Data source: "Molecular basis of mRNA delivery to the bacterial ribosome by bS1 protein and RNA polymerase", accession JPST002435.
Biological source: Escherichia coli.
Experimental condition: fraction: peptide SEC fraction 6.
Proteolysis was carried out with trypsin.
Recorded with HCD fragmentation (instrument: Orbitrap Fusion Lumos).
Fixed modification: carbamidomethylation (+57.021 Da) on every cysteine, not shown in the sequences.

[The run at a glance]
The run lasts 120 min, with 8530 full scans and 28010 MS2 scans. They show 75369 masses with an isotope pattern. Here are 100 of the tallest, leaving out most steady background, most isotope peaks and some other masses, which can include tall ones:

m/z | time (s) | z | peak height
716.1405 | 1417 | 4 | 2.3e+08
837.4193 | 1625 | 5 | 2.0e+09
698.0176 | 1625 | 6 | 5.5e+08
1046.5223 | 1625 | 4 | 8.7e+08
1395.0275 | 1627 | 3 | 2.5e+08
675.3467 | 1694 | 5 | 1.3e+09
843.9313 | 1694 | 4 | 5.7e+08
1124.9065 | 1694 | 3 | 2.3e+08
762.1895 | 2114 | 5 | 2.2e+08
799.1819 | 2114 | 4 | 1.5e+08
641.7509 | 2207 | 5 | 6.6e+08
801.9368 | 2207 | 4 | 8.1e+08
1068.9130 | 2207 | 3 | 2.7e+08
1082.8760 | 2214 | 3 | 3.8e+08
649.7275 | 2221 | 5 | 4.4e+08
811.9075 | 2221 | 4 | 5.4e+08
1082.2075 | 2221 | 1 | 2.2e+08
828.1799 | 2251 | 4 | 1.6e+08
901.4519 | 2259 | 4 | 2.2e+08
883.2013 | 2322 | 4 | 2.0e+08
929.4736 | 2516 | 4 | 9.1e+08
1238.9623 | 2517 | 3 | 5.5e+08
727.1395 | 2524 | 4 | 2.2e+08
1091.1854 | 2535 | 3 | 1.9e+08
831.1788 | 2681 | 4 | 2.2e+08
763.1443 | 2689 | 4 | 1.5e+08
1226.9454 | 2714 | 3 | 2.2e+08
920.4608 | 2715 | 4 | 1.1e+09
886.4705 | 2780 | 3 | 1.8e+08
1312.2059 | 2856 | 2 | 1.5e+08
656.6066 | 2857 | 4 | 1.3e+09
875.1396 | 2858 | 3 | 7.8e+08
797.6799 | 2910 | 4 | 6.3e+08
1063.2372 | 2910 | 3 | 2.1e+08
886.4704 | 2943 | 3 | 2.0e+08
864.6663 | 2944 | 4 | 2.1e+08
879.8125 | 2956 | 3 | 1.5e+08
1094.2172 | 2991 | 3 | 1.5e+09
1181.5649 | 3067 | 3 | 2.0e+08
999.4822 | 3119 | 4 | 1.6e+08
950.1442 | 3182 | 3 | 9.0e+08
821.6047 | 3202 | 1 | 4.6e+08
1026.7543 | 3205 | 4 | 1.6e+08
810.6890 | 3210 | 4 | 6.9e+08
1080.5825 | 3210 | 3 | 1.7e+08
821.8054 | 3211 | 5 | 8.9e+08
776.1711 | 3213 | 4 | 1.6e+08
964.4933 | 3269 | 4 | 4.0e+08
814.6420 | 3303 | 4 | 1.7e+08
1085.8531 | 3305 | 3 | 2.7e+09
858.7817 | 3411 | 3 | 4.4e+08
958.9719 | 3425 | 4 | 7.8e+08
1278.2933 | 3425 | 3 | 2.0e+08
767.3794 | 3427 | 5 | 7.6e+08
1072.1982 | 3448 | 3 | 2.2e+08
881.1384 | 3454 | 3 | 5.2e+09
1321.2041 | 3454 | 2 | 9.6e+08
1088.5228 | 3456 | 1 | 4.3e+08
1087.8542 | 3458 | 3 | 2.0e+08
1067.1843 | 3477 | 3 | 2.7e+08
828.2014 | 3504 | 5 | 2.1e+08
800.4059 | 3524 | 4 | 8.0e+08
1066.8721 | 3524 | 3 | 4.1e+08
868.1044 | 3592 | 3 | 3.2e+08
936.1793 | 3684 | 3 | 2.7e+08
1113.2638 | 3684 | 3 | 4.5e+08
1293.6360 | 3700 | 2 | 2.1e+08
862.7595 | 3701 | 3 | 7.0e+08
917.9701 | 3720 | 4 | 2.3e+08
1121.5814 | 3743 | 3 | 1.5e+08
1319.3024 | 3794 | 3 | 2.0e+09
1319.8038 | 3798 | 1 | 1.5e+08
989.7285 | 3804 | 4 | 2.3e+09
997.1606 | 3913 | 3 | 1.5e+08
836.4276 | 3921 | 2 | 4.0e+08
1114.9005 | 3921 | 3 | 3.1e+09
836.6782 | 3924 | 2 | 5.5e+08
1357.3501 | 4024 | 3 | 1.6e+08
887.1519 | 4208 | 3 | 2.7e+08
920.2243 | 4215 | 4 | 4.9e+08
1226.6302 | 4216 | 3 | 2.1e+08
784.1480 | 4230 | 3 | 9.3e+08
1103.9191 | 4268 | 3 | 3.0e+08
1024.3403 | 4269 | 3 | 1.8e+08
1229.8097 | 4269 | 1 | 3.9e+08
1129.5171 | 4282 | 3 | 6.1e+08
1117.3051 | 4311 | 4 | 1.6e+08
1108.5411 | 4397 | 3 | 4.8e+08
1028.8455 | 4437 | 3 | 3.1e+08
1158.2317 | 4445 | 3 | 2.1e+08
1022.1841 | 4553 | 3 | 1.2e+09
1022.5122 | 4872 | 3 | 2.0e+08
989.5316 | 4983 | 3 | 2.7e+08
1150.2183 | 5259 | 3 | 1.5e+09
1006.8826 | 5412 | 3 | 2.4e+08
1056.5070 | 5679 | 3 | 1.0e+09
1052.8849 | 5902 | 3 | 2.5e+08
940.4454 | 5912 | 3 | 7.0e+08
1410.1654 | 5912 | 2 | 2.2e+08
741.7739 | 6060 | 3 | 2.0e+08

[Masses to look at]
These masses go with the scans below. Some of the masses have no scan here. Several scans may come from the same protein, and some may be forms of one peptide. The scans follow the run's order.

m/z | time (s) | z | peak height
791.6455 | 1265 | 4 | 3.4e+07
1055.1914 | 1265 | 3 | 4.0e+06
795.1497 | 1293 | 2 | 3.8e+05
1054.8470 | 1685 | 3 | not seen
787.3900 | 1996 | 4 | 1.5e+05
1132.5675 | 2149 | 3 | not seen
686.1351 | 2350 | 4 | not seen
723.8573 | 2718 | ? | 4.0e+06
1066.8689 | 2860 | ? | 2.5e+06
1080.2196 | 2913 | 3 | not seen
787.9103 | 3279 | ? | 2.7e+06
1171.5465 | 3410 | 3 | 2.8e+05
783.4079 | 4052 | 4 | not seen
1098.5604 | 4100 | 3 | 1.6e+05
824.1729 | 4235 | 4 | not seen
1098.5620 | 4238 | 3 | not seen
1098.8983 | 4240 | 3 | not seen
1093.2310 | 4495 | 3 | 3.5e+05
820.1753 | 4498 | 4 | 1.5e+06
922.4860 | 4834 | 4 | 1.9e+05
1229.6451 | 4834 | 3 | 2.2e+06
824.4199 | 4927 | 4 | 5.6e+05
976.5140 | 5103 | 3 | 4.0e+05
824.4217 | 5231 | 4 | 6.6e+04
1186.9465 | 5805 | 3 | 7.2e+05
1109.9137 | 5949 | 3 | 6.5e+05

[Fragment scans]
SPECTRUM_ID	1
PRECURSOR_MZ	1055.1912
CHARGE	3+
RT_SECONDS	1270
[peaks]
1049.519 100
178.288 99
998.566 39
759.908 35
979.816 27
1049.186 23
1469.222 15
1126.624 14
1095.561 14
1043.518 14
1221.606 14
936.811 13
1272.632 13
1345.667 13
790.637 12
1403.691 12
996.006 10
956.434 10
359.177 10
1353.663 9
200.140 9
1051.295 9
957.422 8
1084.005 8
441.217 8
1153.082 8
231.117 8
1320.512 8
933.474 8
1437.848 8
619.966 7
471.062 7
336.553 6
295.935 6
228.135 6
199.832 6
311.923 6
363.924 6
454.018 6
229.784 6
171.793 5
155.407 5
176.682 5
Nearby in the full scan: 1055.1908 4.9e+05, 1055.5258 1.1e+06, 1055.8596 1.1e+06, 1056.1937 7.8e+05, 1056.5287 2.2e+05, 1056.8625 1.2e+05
First choice: QVMVYTHDSIGLGEDGPTHQPVEQVASLR
Chance of being right: 90%
Close rivals: none close
What each peak is:
200.140,a2
228.135,b2
231.117,int VM
359.177,b3
441.217,b4-NH3
759.908,y14++
956.434,b8-H2O
957.422,b8-NH3
998.566,y9
1049.186,prec-H2O+++
1049.519,prec-NH3+++
1095.561,y21++
1126.624,y10
1153.082,y22++
1221.606,y23++
1353.663,y25++

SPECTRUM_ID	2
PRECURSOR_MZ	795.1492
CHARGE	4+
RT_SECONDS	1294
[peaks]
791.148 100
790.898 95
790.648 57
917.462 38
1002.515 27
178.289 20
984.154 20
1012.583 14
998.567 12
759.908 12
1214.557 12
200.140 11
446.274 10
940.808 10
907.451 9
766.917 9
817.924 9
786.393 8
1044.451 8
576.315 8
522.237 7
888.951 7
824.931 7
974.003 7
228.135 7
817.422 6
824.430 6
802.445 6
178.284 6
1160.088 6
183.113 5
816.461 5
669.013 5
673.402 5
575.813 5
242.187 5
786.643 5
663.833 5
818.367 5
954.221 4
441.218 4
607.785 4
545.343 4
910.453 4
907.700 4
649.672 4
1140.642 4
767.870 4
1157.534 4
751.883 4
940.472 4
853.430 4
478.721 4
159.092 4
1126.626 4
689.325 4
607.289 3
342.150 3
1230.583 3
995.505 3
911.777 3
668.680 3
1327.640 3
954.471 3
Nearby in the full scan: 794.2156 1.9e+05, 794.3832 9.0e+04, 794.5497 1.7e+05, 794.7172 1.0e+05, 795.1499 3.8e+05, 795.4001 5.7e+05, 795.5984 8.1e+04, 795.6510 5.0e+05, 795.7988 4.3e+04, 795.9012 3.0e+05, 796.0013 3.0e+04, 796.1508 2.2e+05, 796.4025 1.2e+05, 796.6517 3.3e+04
First choice: QVMVYTHDSIGLGE[Methyl]DGPTHQPVEQVASLR
Chance of being right: 45%
Close rivals: QVMVYTHDSIGLGEDGPTHQPVE[Methyl]QVASLR, 20%; QVMVYTHDSIGLGED[Methyl]GPTHQPVEQVASLR, 20%
Too few site-determining ions to place the modification firmly.
What each peak is for the first candidate:
200.140,a2
228.135,b2
342.150,b3-NH3
441.218,b4-NH3
446.274,y4
478.721,b8-H2O++
522.237,b9-H2O++
545.343,y5
607.289,b11-H2O++
607.785,b11-NH3++
649.672,y18+++
663.833,b12-H2O++
668.680,y19+++
669.013,y19+++ M+1
673.402,y6
759.908,y14++
790.648,prec-H2O++++
790.898,prec-NH3++++
791.148,prec-NH3++++ M+1
802.445,y7
817.422,y15++
817.924,y15++ M+1
888.951,y16++
907.451,y25+++
917.462,y17++
940.472,y26+++
940.808,y26+++ M+1
974.003,y18++
984.154,y27+++
998.567,y9
1002.515,y19++
1044.451,b9-NH3
1126.626,y10
1157.534,b10-NH3
1160.088,y22++
1214.557,b11-NH3
1327.640,b12-NH3

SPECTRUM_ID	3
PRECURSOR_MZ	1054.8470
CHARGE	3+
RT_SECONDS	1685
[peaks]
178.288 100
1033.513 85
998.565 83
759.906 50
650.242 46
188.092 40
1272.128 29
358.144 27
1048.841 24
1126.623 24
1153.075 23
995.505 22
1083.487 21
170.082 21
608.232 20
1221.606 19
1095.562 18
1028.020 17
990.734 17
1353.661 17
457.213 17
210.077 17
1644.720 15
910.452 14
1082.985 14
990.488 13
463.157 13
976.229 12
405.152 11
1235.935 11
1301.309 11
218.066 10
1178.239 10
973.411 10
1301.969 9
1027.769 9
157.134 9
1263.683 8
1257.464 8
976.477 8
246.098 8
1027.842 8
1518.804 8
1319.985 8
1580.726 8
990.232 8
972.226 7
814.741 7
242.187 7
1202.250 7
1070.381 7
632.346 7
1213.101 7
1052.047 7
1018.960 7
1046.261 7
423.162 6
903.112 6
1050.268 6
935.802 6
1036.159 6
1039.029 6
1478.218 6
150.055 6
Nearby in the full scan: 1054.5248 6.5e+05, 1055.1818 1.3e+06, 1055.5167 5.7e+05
Against scan 1, this peptide measures about 1.03 Da lighter. The peaks in common include scan 1's y9, y10, y14++, y21++, y22++, y23++ and y25++. Moved by the same mass: that scan's b3 to 358.144.
First choice: [Gln->pyro-Glu]-QVM[Oxidation]VYTHDSIGLGEDGPTHQPVEQVASLR
Chance of being right: 90%
Close rivals: none close
What each peak is:
358.144,b3
457.213,b4
632.346,y11++
759.906,y14++
910.452,y17++
935.802,y26+++
973.411,b8
995.505,y19++
998.565,y9
1018.960,b19++
1033.513,prec-CH4SO+++
1048.841,prec-H2O+++
1052.047,y20++
1082.985,b20++
1083.487,b20++ M+1
1095.562,y21++
1126.623,y10
1153.075,y22++
1213.101,y23-NH3++
1221.606,y23++
1263.683,y11
1272.128,y24++
1353.661,y25++
1518.804,y14
1580.726,b15-CH4SO
1644.720,b15

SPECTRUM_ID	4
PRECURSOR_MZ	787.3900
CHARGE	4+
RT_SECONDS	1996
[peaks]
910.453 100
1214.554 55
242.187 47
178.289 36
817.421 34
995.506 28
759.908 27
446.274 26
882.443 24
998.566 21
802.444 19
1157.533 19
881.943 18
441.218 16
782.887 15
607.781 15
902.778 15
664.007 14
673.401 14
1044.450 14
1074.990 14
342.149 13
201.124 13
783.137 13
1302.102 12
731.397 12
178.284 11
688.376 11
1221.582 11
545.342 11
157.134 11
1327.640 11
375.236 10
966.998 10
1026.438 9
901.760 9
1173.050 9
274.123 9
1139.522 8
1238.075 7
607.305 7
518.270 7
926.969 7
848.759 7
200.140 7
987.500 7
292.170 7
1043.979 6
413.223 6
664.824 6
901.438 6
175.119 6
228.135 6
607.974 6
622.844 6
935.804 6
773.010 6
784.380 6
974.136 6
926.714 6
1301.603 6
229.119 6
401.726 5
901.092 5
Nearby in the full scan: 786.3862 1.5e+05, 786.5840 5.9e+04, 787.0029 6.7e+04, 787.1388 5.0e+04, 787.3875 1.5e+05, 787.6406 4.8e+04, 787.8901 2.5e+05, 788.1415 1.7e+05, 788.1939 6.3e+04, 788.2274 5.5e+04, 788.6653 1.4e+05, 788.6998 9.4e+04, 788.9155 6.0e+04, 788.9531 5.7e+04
Relative to scan 3, the neutral mass is about 15.99 Da lighter. Recurring here: that scan's y9, y14++, y17++, y19++ and y26+++. Moved by the same mass, divided by the ion's charge: that scan's b3 to 342.149, b4 to 441.218, b20++ to 1074.990.
First choice: [Gln->pyro-Glu]-QVMVYTHDSIGLGEDGPTHQPVEQVASLR
Chance of being right: 99%
Close rivals: none close
What each peak is:
175.119,y1
200.140,int QV-CO
201.124,int SI
228.135,int QV
229.119,int VE
342.149,b3
375.236,y3
401.726,y7++
413.223,a4
441.218,b4
446.274,y4
545.342,y5
607.305,y17+++
607.781,b11++
664.007,y19+++
673.401,y6
731.397,y13++
759.908,y14++
782.887,prec-H2O++++
783.137,prec-NH3++++
802.444,y7
817.421,y15++
881.943,y16++
882.443,y16++ M+1
901.092,b25+++
902.778,y25+++
910.453,y17++
935.804,y26+++
966.998,y18++
995.506,y19++
998.566,y9
1026.438,b9-H2O
1044.450,b9
1074.990,b20++
1139.522,b10-H2O
1157.533,b10
1173.050,b22++
1214.554,b11
1301.603,b24++
1302.102,b24++ M+1
1327.640,b12

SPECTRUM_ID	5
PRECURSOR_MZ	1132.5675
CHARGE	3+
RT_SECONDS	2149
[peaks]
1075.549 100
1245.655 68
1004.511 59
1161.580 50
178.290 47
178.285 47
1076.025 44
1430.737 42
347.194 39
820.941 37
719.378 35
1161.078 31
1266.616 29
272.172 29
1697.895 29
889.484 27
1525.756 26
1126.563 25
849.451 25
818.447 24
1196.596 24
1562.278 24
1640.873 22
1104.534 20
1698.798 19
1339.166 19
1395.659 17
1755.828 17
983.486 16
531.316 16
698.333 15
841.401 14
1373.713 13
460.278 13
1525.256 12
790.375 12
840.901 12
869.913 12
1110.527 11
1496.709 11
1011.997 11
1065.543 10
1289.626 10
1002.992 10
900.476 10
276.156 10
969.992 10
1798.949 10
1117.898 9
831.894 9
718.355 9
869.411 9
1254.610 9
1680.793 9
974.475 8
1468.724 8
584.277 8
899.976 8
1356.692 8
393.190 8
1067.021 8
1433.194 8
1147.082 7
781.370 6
First choice: TPGHPEVGYTAGVETTTGPLGQGIAN[Deamidated]AVGMAIAEK
Chance of being right: 95%
Close rivals: none close
What each peak is:
276.156,y2
347.194,y3
393.190,b4
460.278,y4
531.316,y5
584.277,b12++
698.333,b14++
718.355,b7
719.378,y7
790.375,b16-H2O++
818.447,y8
820.941,y17++
840.901,b17-H2O++
841.401,b17-H2O++ M+1
849.451,y18++
869.411,b18-H2O++
869.913,b18-H2O++ M+1
889.484,y9
899.976,y19++
900.476,y19++ M+1
974.475,b20-H2O++
983.486,b20++
1002.992,b21-H2O++
1004.511,y10
1011.997,b21++
1065.543,y22++
1067.021,b22-H2O++
1075.549,y11
1076.025,b22++
1104.534,b23++
1110.527,b11
1126.563,prec-H2O+++
1161.078,b24++
1161.580,b24++ M+1
1196.596,b25++
1245.655,y13
1266.616,b13
1289.626,b27++
1339.166,b28++
1356.692,y14-NH3
1373.713,y14
1395.659,b14
1430.737,y15
1433.194,b30++
1468.724,b31++
1496.709,b15
1525.256,b32++
1525.756,b32++ M+1
1562.278,y32-NH3++
1640.873,y17
1680.793,b17-H2O
1697.895,y18
1698.798,b17
1755.828,b18
1798.949,y19

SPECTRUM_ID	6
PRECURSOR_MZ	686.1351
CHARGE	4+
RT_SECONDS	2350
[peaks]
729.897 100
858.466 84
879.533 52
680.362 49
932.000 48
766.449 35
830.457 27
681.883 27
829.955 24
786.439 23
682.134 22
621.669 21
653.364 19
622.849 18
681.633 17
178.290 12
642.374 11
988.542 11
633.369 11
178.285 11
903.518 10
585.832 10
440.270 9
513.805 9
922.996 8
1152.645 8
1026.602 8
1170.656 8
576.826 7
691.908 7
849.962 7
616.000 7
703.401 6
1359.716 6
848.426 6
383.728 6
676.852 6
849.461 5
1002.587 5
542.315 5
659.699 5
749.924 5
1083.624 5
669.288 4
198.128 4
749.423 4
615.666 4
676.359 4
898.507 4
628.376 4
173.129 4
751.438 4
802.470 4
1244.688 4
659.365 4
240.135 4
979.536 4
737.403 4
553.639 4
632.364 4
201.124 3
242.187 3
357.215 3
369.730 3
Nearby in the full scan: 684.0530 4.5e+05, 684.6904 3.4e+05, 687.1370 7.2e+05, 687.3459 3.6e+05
First choice: KPLANELLFGSLVDGGQVTVALDKEK
Chance of being right: 98%
Close rivals: none close
What each peak is:
173.129,int SL-CO
201.124,int SL
357.215,int LDK
383.728,b7++
440.270,b8++
513.805,b9++
542.315,b10++
553.639,y16+++
576.826,b11-H2O++
585.832,b11++
621.669,y18+++
622.849,y12++
632.364,y5
633.369,b12-H2O++
642.374,b12++
653.364,b6
659.365,y19+++
659.699,y19+++ M+1
680.362,y13++
681.633,prec-H2O++++
681.883,prec-NH3++++
682.134,prec-NH3++++ M+1
691.908,b13++
703.401,y6
729.897,y14++
749.423,b14++
749.924,b14++ M+1
766.449,b7
786.439,y15++
802.470,y7
829.955,y16++
830.457,y16++ M+1
849.461,y17-H2O++
849.962,y17-H2O++ M+1
858.466,y17++
879.533,b8
903.518,y8
922.996,y18-H2O++
932.000,y18++
979.536,y19-H2O++
988.542,y19++
1002.587,y9
1026.602,b9
1083.624,b10
1152.645,b11-H2O
1170.656,b11
1244.688,y12
1359.716,y13

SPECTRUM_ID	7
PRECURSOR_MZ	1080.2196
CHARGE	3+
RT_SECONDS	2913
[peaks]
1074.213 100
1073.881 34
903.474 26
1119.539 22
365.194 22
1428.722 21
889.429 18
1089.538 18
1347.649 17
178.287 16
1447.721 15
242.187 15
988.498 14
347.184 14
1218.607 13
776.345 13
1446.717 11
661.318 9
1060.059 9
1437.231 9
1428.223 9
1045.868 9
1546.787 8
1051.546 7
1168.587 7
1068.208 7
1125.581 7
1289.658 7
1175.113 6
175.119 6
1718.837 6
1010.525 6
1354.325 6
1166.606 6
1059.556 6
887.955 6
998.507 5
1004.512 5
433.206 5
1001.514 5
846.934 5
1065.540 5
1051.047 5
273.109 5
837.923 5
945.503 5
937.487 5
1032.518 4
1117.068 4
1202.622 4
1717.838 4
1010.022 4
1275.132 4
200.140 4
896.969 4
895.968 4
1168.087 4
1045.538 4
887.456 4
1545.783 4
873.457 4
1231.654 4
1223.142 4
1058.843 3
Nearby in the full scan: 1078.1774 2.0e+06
First choice: not identified

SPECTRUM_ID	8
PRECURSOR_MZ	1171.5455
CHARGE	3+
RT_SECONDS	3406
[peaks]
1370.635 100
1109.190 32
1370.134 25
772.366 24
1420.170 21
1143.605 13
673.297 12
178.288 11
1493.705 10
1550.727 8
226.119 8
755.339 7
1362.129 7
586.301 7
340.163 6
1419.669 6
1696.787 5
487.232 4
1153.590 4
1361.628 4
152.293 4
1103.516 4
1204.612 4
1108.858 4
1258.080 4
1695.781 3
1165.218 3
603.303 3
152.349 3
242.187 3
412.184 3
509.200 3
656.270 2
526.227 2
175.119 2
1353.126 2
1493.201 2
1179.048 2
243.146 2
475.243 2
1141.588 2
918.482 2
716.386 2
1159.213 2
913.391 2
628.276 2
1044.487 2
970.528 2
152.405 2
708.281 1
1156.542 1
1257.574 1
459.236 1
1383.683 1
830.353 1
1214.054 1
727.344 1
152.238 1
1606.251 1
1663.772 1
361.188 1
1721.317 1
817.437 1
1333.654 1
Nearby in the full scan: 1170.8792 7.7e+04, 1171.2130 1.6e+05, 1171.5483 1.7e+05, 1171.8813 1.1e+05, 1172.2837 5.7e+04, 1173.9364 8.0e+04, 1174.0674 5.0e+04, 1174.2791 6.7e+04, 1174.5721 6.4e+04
First choice: ADPQNFVPQSAWMETLGSMSEGTQTTLGAYHR via the M+2 peak
Chance of being right: 85%
Close rivals: none close
What each peak is:
175.119,y1
340.163,int PQN
361.188,int NFV
412.184,b4
475.243,y3
487.232,int PQNF
509.200,b5-NH3
526.227,b5
586.301,int PQNFV
603.303,y5
656.270,b6-NH3
673.297,b6
716.386,y6
755.339,b7-NH3
772.366,b7
817.437,y7
918.482,y8
1108.858,y30+++
1109.190,y30+++ M+1
1204.612,y11
1214.054,y22++
1257.574,y23++
1258.080,y23++ M+1
1333.654,y12
1361.628,y25-NH3++
1362.129,y25-NH3++ M+1
1370.134,y25++
1370.635,y25++ M+1
1419.669,y26++
1420.170,y26++ M+1
1493.201,y27++
1493.705,y27++ M+1
1695.781,y16
1696.787,y16 M+1

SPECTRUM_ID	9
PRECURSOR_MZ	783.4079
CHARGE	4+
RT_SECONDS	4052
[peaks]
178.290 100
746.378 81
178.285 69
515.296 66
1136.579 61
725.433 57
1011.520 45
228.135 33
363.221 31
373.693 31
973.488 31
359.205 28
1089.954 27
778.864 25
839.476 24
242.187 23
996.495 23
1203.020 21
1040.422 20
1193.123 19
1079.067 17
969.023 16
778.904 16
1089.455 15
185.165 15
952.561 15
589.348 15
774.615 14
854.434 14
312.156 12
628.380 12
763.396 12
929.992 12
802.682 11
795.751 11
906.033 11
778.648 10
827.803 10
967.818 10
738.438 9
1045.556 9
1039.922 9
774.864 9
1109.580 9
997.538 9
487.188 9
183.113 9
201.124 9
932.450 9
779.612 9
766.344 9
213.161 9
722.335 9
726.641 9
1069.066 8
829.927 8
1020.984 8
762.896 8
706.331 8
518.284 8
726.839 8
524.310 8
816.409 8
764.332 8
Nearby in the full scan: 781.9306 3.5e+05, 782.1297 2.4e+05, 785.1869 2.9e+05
First choice: VLSNGHGSMLIYSLLHLTGYDLPMEELK
Chance of being right: 90%
Close rivals: none close
What each peak is:
185.165,a2
213.161,b2
242.187,y2-H2O
373.693,y6++
487.188,int PMEE
518.284,y4
746.378,y6
778.904,prec-H2O++++
795.751,b22+++
829.927,y14++
929.992,y16++
969.023,b18++
973.488,y26+++
996.495,b10
997.538,b19++
1011.520,y17++
1079.067,b20++
1109.580,b11
1136.579,b21++
1193.123,b22++

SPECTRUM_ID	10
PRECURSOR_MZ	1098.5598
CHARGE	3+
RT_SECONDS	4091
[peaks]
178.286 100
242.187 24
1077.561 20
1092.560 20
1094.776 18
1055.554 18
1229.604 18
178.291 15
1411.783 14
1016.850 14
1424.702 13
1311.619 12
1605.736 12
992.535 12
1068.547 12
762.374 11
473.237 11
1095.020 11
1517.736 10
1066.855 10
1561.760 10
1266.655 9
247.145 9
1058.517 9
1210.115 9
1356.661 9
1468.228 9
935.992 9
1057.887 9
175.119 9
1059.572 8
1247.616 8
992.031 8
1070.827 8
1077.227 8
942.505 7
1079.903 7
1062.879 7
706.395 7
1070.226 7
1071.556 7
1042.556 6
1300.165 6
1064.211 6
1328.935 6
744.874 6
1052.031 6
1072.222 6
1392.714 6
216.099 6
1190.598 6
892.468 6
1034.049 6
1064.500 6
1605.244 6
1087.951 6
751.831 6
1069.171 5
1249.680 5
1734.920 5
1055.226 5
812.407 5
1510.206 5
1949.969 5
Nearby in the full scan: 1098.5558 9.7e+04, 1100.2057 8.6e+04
First choice: FVLSNGHGSMLIYSLLHLTGYDLPM[Oxidation]EELK
Chance of being right: 90%
Close rivals: none close
What each peak is:
242.187,y2-H2O
247.145,b2
744.874,b14-H2O++
762.374,y6
812.407,b8
992.031,b18++
992.535,b18++ M+1
1034.049,b19-NH3++
1042.556,b19++
1077.227,prec-CH4SO+++
1077.561,prec-CH4SO+++ M+1
1092.560,prec-H2O+++
1210.115,b22++
1247.616,y11-CH4SO
1266.655,b23++
1311.619,y11
1424.702,y12
1517.736,b27++
1561.760,y13

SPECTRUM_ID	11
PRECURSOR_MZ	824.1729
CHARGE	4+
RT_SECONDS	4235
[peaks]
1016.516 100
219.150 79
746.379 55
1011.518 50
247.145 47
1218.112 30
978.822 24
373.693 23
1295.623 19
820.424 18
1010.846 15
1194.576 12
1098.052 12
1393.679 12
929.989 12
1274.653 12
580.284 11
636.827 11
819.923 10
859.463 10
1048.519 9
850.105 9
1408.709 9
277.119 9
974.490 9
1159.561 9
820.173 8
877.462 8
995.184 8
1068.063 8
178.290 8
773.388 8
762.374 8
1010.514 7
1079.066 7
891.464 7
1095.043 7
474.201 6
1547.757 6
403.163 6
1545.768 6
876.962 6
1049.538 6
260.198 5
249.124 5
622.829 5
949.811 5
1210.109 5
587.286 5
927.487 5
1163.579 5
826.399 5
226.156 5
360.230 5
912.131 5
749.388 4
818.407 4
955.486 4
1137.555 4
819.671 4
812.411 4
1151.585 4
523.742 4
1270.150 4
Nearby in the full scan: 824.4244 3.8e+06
Against scan 9, the neutral mass is about 163.06 Da heavier. Shared peaks include that scan's y6, y6++, y16++ and y17++. Moved by the same mass, divided by the ion's charge: scan 9's b10 to 1159.561 (b11 here), b19++ to 1079.066 (b20++ here), b21++ to 1218.112 (b22++ here), b22++ to 1274.653 (b23++ here), b22+++ to 850.105 (b23+++ here).
First choice: FVLSNGHGSM[Oxidation]LIYSLLHLTGYDLPMEELK
Chance of being right: 99%
Close rivals: none close
What each peak is:
219.150,a2
247.145,b2
260.198,y2
360.230,b3
373.693,y6++
523.742,b10++
580.284,b11++
636.827,b12++
746.379,y6
773.388,y13++
812.411,b8
819.671,prec-H2O++++
819.923,prec-NH3++++
820.173,prec-NH3++++ M+1
820.424,prec-NH3++++ M+2
850.105,b23+++
859.463,y7
877.462,y15-H2O++
929.989,y16++
949.811,y25+++
974.490,y8
978.822,y26+++
1011.518,y17++
1016.516,y27+++
1049.538,y28+++
1068.063,y18++
1079.066,b20++
1137.555,y9
1151.585,b21-H2O++
1159.561,b11
1194.576,y10
1218.112,b22++
1270.150,y22++
1274.653,b23++
1295.623,y11
1408.709,y12
1545.768,y13

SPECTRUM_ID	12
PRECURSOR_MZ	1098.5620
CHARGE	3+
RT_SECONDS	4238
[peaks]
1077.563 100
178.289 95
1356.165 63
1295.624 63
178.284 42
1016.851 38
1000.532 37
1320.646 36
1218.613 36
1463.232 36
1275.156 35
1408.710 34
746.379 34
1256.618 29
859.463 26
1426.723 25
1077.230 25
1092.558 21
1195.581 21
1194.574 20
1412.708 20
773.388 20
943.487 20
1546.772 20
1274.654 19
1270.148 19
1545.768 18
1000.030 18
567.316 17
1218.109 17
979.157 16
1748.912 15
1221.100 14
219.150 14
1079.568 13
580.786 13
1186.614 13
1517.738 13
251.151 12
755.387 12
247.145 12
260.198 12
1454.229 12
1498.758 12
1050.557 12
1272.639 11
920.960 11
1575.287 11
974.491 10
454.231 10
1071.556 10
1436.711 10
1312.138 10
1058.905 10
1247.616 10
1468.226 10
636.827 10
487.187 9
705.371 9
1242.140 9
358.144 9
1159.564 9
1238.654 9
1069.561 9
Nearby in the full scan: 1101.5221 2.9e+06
Same neutral mass as scan 11, in a different charge state and at about the same time. The peaks in common include that scan's y7, y8, y10, y11, y12, y13, y13++ and y22++.
First choice: FVLSNGHGSM[Oxidation]LIYSLLHLTGYDLPMEELK
Chance of being right: 90%
Close rivals: none close
What each peak is:
219.150,a2
247.145,b2
260.198,y2
358.144,int PME
487.187,int PMEE
636.827,b12++
746.379,y6
755.387,b7
773.388,y13++
859.463,y7
943.487,b17++
974.491,y8
1000.030,b18++
1000.532,b18++ M+1
1050.557,b19++
1077.230,prec-CH4SO+++
1092.558,prec-H2O+++
1159.564,b11
1194.574,y10
1195.581,y10 M+1
1218.109,b22++
1218.613,b22++ M+1
1270.148,y22++
1272.639,b12
1274.654,b23++
1275.156,b23++ M+1
1295.624,y11
1408.710,y12
1517.738,b27++
1545.768,y13
1546.772,y13 M+1
1748.912,b16

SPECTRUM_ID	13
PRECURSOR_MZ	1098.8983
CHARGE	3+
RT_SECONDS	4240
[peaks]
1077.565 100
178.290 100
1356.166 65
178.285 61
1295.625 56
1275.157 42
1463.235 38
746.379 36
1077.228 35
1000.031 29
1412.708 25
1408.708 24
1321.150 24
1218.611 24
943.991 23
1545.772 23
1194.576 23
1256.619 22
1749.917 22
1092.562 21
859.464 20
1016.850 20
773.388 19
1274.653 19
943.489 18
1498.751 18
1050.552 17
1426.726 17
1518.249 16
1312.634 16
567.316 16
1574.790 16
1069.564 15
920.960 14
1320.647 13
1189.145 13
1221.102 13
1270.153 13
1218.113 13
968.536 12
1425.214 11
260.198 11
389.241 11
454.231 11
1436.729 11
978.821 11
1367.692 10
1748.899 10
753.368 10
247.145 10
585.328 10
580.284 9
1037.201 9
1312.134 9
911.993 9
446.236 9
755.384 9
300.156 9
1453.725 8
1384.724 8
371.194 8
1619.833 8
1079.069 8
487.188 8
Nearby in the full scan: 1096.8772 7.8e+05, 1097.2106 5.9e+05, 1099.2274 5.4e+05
First choice: FVLSNGHGSM[Oxidation]LIYSLLHLTGYDLPMEELK via the M+1 peak
Chance of being right: 90%
Close rivals: none close
What each peak is:
247.145,b2
260.198,y2
389.241,y3
487.188,int PMEE
580.284,b11++
746.379,y6
753.368,b14-NH3++
755.384,b7
773.388,y13++
859.464,y7
943.489,b17++
943.991,b17++ M+1
978.821,y26+++
1000.031,b18++
1050.552,b19++
1077.228,prec-CH4SO+++
1077.565,prec-CH4SO+++ M+1
1079.069,b20++
1092.562,prec-H2O+++
1194.576,y10
1218.113,b22++
1218.611,b22++ M+1
1270.153,y22++
1274.653,b23++
1275.157,b23++ M+1
1295.625,y11
1408.708,y12
1545.772,y13
1748.899,b16

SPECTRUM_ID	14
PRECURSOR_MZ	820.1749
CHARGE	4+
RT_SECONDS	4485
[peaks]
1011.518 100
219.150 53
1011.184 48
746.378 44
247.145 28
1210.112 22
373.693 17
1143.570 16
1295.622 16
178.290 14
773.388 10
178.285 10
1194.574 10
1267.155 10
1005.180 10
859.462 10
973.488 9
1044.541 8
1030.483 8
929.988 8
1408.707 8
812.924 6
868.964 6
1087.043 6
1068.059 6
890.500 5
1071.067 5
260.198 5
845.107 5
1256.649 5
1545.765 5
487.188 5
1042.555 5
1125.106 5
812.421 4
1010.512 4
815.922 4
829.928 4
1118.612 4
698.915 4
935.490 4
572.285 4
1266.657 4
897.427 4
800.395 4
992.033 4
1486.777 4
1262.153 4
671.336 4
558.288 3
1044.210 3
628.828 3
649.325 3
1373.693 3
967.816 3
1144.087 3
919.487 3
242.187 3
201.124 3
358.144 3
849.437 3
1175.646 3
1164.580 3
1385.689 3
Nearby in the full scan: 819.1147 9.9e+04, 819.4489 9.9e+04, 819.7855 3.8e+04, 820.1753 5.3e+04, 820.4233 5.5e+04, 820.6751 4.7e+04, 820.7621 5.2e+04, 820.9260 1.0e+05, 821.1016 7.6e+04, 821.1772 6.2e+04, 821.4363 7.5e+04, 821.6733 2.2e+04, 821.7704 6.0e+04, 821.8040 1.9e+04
Relative to scan 10, the neutral mass is about 15.99 Da lighter. Recurring here: that scan's b2, b18++, b19++, b22++ and b23++. Moved by the same mass: that scan's y6 to 746.378, y11 to 1295.622, y12 to 1408.707, y13 to 1545.765.
First choice: FVLSNGHGSMLIYSLLHLTGYDLPMEELK
Chance of being right: 99%
Close rivals: none close
What each peak is:
201.124,int LS
219.150,a2
242.187,y2-H2O
247.145,b2
260.198,y2
358.144,int PME
373.693,y6++
487.188,int PMEE
572.285,b11++
628.828,b12++
649.325,y5
746.378,y6
773.388,y13++
815.922,prec-NH3++++
829.928,y14++
859.462,y7
929.988,y16++
935.490,b17++
973.488,y26+++
992.033,b18++
1011.184,y27+++
1011.518,y17++
1030.483,b10
1042.555,b19++
1044.210,y28+++
1044.541,y28+++ M+1
1068.059,y18++
1071.067,b20++
1143.570,b11
1144.087,b21-NH3++
1194.574,y10
1210.112,b22++
1256.649,b12
1262.153,y22++
1266.657,b23++
1267.155,b23++ M+1
1295.622,y11
1408.707,y12
1545.765,y13

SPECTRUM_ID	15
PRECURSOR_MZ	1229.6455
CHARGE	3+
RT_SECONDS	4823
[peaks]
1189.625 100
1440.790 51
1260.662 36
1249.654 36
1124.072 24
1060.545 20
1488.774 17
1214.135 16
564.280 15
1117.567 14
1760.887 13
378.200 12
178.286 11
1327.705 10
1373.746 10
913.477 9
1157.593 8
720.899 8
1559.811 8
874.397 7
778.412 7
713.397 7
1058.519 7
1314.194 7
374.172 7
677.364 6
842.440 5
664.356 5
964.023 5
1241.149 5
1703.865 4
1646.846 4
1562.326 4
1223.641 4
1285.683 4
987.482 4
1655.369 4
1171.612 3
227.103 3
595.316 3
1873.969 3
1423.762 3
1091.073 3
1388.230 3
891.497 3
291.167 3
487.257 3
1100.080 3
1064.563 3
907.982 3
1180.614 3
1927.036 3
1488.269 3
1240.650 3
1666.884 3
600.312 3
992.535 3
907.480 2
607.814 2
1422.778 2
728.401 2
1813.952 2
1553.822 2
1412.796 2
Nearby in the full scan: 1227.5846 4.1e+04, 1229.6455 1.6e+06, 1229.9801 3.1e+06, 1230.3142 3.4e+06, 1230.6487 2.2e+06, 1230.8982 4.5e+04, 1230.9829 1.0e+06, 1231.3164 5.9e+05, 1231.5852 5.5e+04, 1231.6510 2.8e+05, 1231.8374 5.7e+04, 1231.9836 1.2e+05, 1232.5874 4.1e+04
First choice: KASQNAIEAFGPLLPEFLGGSADLAPSNLTLWSGSK
Chance of being right: 99%
Close rivals: none close
What each peak is:
227.103,int PE
291.167,y3
374.172,int PEF
378.200,y4
487.257,int LPEF
564.280,y5
595.316,y11++
600.312,b6
607.814,b12++
664.356,b13++
677.364,y6
713.397,b7
720.899,b14++
778.412,y7
842.440,b8
891.497,y8
907.480,b17++
907.982,b17++ M+1
913.477,b9
964.023,b18++
992.535,b19++
1060.545,b10
1064.563,b21++
1091.073,b22-H2O++
1100.080,b22++
1117.567,b11
1124.072,y22++
1157.593,b23++
1171.612,y11-H2O
1180.614,y23++
1189.625,y11
1214.135,b24++
1223.641,prec-H2O+++
1240.650,b25-H2O++
1241.149,b25-NH3++
1249.654,b25++
1260.662,y12
1285.683,y25++
1314.194,y26++
1327.705,b13
1373.746,y13
1412.796,a14
1422.778,b14-H2O
1423.762,b14-NH3
1440.790,b14
1488.774,y14
1553.822,b31-NH3++
1559.811,y15
1562.326,b31++
1646.846,y16
1655.369,b32++
1666.884,b16
1703.865,y17
1760.887,y18
1813.952,b17
1873.969,y19
1927.036,b18

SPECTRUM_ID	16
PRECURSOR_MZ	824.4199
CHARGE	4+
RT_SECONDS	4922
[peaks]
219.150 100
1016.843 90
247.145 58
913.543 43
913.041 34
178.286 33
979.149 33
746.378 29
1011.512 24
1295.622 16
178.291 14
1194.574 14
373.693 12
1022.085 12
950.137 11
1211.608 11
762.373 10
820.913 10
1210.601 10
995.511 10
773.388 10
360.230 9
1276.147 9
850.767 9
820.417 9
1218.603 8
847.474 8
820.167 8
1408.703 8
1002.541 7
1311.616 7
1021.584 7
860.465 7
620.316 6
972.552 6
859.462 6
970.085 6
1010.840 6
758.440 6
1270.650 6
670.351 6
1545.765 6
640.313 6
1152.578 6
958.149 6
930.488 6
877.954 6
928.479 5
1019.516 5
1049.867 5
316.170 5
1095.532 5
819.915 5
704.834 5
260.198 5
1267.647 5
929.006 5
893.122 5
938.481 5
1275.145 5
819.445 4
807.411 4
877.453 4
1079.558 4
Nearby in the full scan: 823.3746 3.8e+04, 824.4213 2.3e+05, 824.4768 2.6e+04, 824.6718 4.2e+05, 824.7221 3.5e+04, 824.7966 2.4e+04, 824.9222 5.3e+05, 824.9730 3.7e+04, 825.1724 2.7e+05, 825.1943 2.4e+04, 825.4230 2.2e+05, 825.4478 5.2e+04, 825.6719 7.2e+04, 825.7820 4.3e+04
Against scan 12, the neutral mass is about 0.99 Da heavier. Recurring here: that scan's y2, y6, y7, y10, y11, y12, y13 and y13++. Moved by the same mass, divided by the ion's charge: that scan's b22++ to 1218.603, b23++ to 1275.145.
First choice: FVLSN[Deamidated]GHGSM[Oxidation]LIYSLLHLTGYDLPMEELK
Chance of being right: 75%
Close rivals: none close
What each peak is:
219.150,a2
247.145,b2
260.198,y2
360.230,b3
373.693,y6++
746.378,y6
762.373,b14++
773.388,y13++
819.915,prec-H2O++++
820.167,prec-NH3++++
820.417,prec-NH3++++ M+1
859.462,y7
860.465,y7 M+1
877.954,y15-NH3++
950.137,y25+++
979.149,y26+++
1011.512,y17++
1016.843,y27+++
1049.867,y28+++
1079.558,b20++
1152.578,b21-NH3++
1194.574,y10
1218.603,b22++
1275.145,b23++
1295.622,y11
1408.703,y12
1545.765,y13

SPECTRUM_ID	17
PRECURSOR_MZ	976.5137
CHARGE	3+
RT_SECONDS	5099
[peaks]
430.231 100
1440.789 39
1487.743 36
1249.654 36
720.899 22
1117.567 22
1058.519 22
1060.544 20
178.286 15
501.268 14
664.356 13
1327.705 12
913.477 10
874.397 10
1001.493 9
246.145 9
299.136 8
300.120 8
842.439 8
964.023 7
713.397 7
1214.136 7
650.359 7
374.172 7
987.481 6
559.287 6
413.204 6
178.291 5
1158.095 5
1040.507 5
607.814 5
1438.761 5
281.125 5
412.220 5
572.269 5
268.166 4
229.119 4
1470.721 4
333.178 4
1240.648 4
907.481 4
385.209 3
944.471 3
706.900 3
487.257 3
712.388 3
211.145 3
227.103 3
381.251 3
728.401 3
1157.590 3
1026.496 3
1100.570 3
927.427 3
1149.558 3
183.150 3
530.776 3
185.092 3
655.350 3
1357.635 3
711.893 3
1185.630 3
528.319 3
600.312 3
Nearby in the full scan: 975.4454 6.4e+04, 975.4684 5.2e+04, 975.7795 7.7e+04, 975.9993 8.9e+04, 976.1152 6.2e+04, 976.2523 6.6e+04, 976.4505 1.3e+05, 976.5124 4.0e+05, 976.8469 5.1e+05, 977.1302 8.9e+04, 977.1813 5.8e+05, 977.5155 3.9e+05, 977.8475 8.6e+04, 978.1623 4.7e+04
Relative to scan 15, the neutral mass is about 759.40 Da lighter. Recurring here: that scan's b13++, b14, b14++, b17++, b18++, b23++, b24++ and b25++. Moved by the same mass: scan 15's y11 to 430.231 (y4 here), y12 to 501.268 (y5 here), y17 to 944.471 (y10 here), y18 to 1001.493 (y11 here).
First choice: KASQNAIEAFGPLLPEFLGGSADLAPSNL
Chance of being right: 99%
Close rivals: none close
What each peak is:
183.150,int PL-CO
185.092,int PS
211.145,int PL
227.103,int PE
229.119,y2-NH3
246.145,y2
268.166,int GPL
281.125,int PSN-H2O
299.136,int PSN
333.178,y3
374.172,int PEF
381.251,int GPLL
385.209,int AIEA
412.220,y4-H2O
413.204,y4-NH3
430.231,y4
487.257,int LPEF
501.268,y5
530.776,b10++
559.287,b11++
600.312,b6
607.814,b12++
655.350,b13-H2O++
664.356,b13++
711.893,b14-H2O++
712.388,b14-NH3++
713.397,b7
720.899,b14++
842.439,b8
907.481,b17++
913.477,b9
944.471,y10
964.023,b18++
1001.493,y11
1060.544,b10
1117.567,b11
1157.590,b23++
1158.095,b23++ M+1
1214.136,b24++
1240.648,b25-H2O++
1249.654,b25++
1327.705,b13
1440.789,b14
1470.721,y15-NH3
1487.743,y15

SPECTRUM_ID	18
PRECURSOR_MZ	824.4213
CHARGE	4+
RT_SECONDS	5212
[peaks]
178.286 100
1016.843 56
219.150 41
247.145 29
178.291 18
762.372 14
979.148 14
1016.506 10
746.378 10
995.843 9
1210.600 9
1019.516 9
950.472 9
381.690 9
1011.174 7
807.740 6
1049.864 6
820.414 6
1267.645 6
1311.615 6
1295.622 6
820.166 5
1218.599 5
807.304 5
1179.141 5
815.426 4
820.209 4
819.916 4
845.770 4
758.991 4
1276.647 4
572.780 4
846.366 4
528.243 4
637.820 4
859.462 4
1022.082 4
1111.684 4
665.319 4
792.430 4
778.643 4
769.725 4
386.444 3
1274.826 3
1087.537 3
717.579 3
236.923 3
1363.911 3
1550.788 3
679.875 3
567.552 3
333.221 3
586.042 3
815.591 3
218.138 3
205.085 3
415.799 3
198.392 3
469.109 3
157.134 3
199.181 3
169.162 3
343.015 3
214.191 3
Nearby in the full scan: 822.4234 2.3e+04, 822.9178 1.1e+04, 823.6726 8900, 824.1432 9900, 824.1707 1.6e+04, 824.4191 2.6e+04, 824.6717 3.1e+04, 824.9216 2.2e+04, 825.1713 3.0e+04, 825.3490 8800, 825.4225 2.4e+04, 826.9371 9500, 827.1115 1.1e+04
Relative to scan 11, this peptide measures about 0.99 Da heavier. The peaks in common include that scan's b2. Shifted by that mass, divided by the ion's charge: scan 11's y26+++ to 979.148, y27+++ to 1016.843, y28+++ to 1049.864.
First choice: FVLSN[Deamidated]GHGSMLIYSLLHLTGYDLPM[Oxidation]EELK
Chance of being right: 75%
Close rivals: none close
What each peak is:
219.150,a2
247.145,b2
381.690,y6++
572.780,b11++
665.319,y5
762.372,y6
819.916,prec-H2O++++
820.166,prec-NH3++++
820.414,prec-NH3++++ M+1
979.148,y26+++
1016.843,y27+++
1019.516,y17++
1049.864,y28+++
1210.600,b22++
1311.615,y11

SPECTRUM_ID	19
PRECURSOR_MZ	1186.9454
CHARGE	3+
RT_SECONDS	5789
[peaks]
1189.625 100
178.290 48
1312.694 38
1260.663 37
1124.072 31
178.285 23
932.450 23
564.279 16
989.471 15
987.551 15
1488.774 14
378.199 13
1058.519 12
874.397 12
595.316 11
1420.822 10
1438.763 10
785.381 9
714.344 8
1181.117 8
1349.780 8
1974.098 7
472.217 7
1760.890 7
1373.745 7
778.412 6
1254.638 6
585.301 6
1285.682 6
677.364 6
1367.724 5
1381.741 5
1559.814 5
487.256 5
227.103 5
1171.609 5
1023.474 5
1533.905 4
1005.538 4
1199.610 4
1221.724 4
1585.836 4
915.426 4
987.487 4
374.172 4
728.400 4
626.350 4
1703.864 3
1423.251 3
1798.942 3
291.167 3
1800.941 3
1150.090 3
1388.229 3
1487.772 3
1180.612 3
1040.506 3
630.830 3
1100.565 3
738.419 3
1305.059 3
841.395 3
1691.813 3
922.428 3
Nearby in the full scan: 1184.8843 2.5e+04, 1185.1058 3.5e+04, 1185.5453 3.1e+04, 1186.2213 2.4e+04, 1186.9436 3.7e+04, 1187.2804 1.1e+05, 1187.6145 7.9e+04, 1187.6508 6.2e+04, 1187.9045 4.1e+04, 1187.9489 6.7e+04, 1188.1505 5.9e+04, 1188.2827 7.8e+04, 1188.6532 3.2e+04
Compared with scan 15, this peptide measures about 128.10 Da lighter. Recurring here: scan 15's y13, y14, y15, y17, y18, y22++, y23++ and y25++. Shifted by that mass: that scan's b6 to 472.217 (b5 here), b7 to 585.301 (b6 here), b8 to 714.344 (b7 here), b9 to 785.381 (b8 here), b10 to 932.450 (b9 here).
First choice: ASQNAIEAFGPLLPEFLGGSADLAPSNLTLWSGSK
Chance of being right: 99%
Close rivals: none close
What each peak is:
227.103,int PE
291.167,y3
374.172,int PEF
378.199,y4
472.217,b5
487.256,int LPEF
564.279,y5
585.301,b6
595.316,y11++
626.350,int PSNLTL
630.830,y12++
677.364,y6
714.344,b7
778.412,y7
785.381,b8
915.426,b9-NH3
932.450,b9
989.471,b10
1005.538,y9
1124.072,y22++
1171.609,y11-H2O
1180.612,y23++
1181.117,y23++ M+1
1189.625,y11
1199.610,b12
1260.663,y12
1285.682,y25++
1312.694,b13
1373.745,y13
1423.251,y28++
1487.772,y29++
1488.774,y14
1559.814,y15
1703.864,y17
1760.890,y18
1798.942,b17

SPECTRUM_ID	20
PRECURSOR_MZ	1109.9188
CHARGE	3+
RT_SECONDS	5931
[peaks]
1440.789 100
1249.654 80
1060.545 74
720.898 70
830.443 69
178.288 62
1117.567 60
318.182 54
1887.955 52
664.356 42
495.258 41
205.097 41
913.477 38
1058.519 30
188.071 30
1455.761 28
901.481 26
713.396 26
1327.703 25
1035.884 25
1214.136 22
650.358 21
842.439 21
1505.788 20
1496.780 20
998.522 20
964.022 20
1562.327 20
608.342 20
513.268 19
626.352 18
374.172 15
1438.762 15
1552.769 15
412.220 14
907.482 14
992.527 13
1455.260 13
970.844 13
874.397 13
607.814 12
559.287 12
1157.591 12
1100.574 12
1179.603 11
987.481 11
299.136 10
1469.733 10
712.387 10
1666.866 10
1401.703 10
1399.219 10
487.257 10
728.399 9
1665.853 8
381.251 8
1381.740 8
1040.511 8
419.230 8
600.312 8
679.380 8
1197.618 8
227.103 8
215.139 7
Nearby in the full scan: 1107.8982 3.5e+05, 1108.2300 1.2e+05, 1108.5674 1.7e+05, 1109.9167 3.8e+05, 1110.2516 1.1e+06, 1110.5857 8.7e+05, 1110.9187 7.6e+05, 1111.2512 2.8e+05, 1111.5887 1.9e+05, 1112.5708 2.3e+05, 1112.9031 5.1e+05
Against scan 15, the neutral mass is about 359.18 Da lighter. Recurring here: scan 15's b14++, b17++, b18++, b19++, b23++, b24++, b25++ and b31++. Shifted by that mass: that scan's y5 to 205.097 (y1 here), y6 to 318.182 (y2 here), y7 to 419.230 (y3 here), y11 to 830.443 (y7 here), y12 to 901.481 (y8 here).
First choice: KASQNAIEAFGPLLPEFLGGSADLAPSNLTLW
Chance of being right: 99%
Close rivals: none close
What each peak is:
205.097,y1
215.139,int LT
227.103,int PE
299.136,int PSN
318.182,y2
374.172,int PEF
381.251,int GPLL
412.220,int PSNL
419.230,y3
487.257,int LPEF
513.268,int PSNLT
559.287,b11++
600.312,b6
607.814,b12++
626.352,int PSNLTL
664.356,b13++
712.387,b14-NH3++
713.396,b7
720.898,b14++
830.443,y7
842.439,b8
901.481,y8
907.482,b17++
913.477,b9
964.022,b18++
992.527,b19++
1060.545,b10
1117.567,b11
1157.591,b23++
1214.136,b24++
1249.654,b25++
1327.703,b13
1401.703,y14
1440.789,b14
1455.260,b29++
1455.761,b29++ M+1
1496.780,y15-H2O
1505.788,b30++
1562.327,b31++
1887.955,y18

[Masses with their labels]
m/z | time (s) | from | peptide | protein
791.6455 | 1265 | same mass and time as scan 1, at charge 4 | QVMVYTHDSIGLGEDGPTHQPVEQVASLR | tktA
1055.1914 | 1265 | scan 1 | QVMVYTHDSIGLGEDGPTHQPVEQVASLR | tktA
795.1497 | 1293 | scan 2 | QVMVYTHDSIGLGE[Methyl]DGPTHQPVEQVASLR (site uncertain) | tktA
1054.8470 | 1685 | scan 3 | [Gln->pyro-Glu]-QVM[Oxidation]VYTHDSIGLGEDGPTHQPVEQVASLR | tktA
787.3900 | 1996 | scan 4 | [Gln->pyro-Glu]-QVMVYTHDSIGLGEDGPTHQPVEQVASLR | tktA
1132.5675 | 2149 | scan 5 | TPGHPEVGYTAGVETTTGPLGQGIAN[Deamidated]AVGMAIAEK | tktA
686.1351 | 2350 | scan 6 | KPLANELLFGSLVDGGQVTVALDKEK | clpA
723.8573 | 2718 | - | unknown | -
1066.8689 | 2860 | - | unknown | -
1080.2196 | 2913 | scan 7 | unknown | -
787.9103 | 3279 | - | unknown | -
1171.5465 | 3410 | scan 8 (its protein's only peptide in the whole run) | ADPQNFVPQSAWMETLGSMSEGTQTTLGAYHR via the M+2 peak | ubiU (rests on one peptide)
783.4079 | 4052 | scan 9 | VLSNGHGSMLIYSLLHLTGYDLPMEELK | tktA
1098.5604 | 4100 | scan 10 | FVLSNGHGSMLIYSLLHLTGYDLPM[Oxidation]EELK | tktA
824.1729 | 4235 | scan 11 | FVLSNGHGSM[Oxidation]LIYSLLHLTGYDLPMEELK | tktA
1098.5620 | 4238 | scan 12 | FVLSNGHGSM[Oxidation]LIYSLLHLTGYDLPMEELK | tktA
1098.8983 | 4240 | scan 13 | FVLSNGHGSM[Oxidation]LIYSLLHLTGYDLPMEELK via the M+1 peak | tktA
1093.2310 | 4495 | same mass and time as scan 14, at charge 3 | FVLSNGHGSMLIYSLLHLTGYDLPMEELK | tktA
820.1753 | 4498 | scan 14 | FVLSNGHGSMLIYSLLHLTGYDLPMEELK | tktA
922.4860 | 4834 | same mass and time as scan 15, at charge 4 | KASQNAIEAFGPLLPEFLGGSADLAPSNLTLWSGSK | tktA
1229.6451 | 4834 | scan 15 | KASQNAIEAFGPLLPEFLGGSADLAPSNLTLWSGSK | tktA
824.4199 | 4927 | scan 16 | FVLSN[Deamidated]GHGSM[Oxidation]LIYSLLHLTGYDLPMEELK (uncertain) | tktA, if the peptide is right
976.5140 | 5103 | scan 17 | KASQNAIEAFGPLLPEFLGGSADLAPSNL | tktA
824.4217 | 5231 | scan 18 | FVLSN[Deamidated]GHGSMLIYSLLHLTGYDLPM[Oxidation]EELK (uncertain) | tktA, if the peptide is right
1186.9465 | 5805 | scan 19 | ASQNAIEAFGPLLPEFLGGSADLAPSNLTLWSGSK | tktA
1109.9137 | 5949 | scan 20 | KASQNAIEAFGPLLPEFLGGSADLAPSNLTLW | tktA

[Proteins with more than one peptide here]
- Scans 1, 2, 3, 4, 5, 9, 10, 11, 12, 13, 14, 15, 17, 19 and 20: 8 peptides of Transketolase 1 (tktA, P27302). These scans cover residues 60-88, 97-131, 359-394 and 455-483 of its 663 residues. Scans 16 and 18 may belong here too.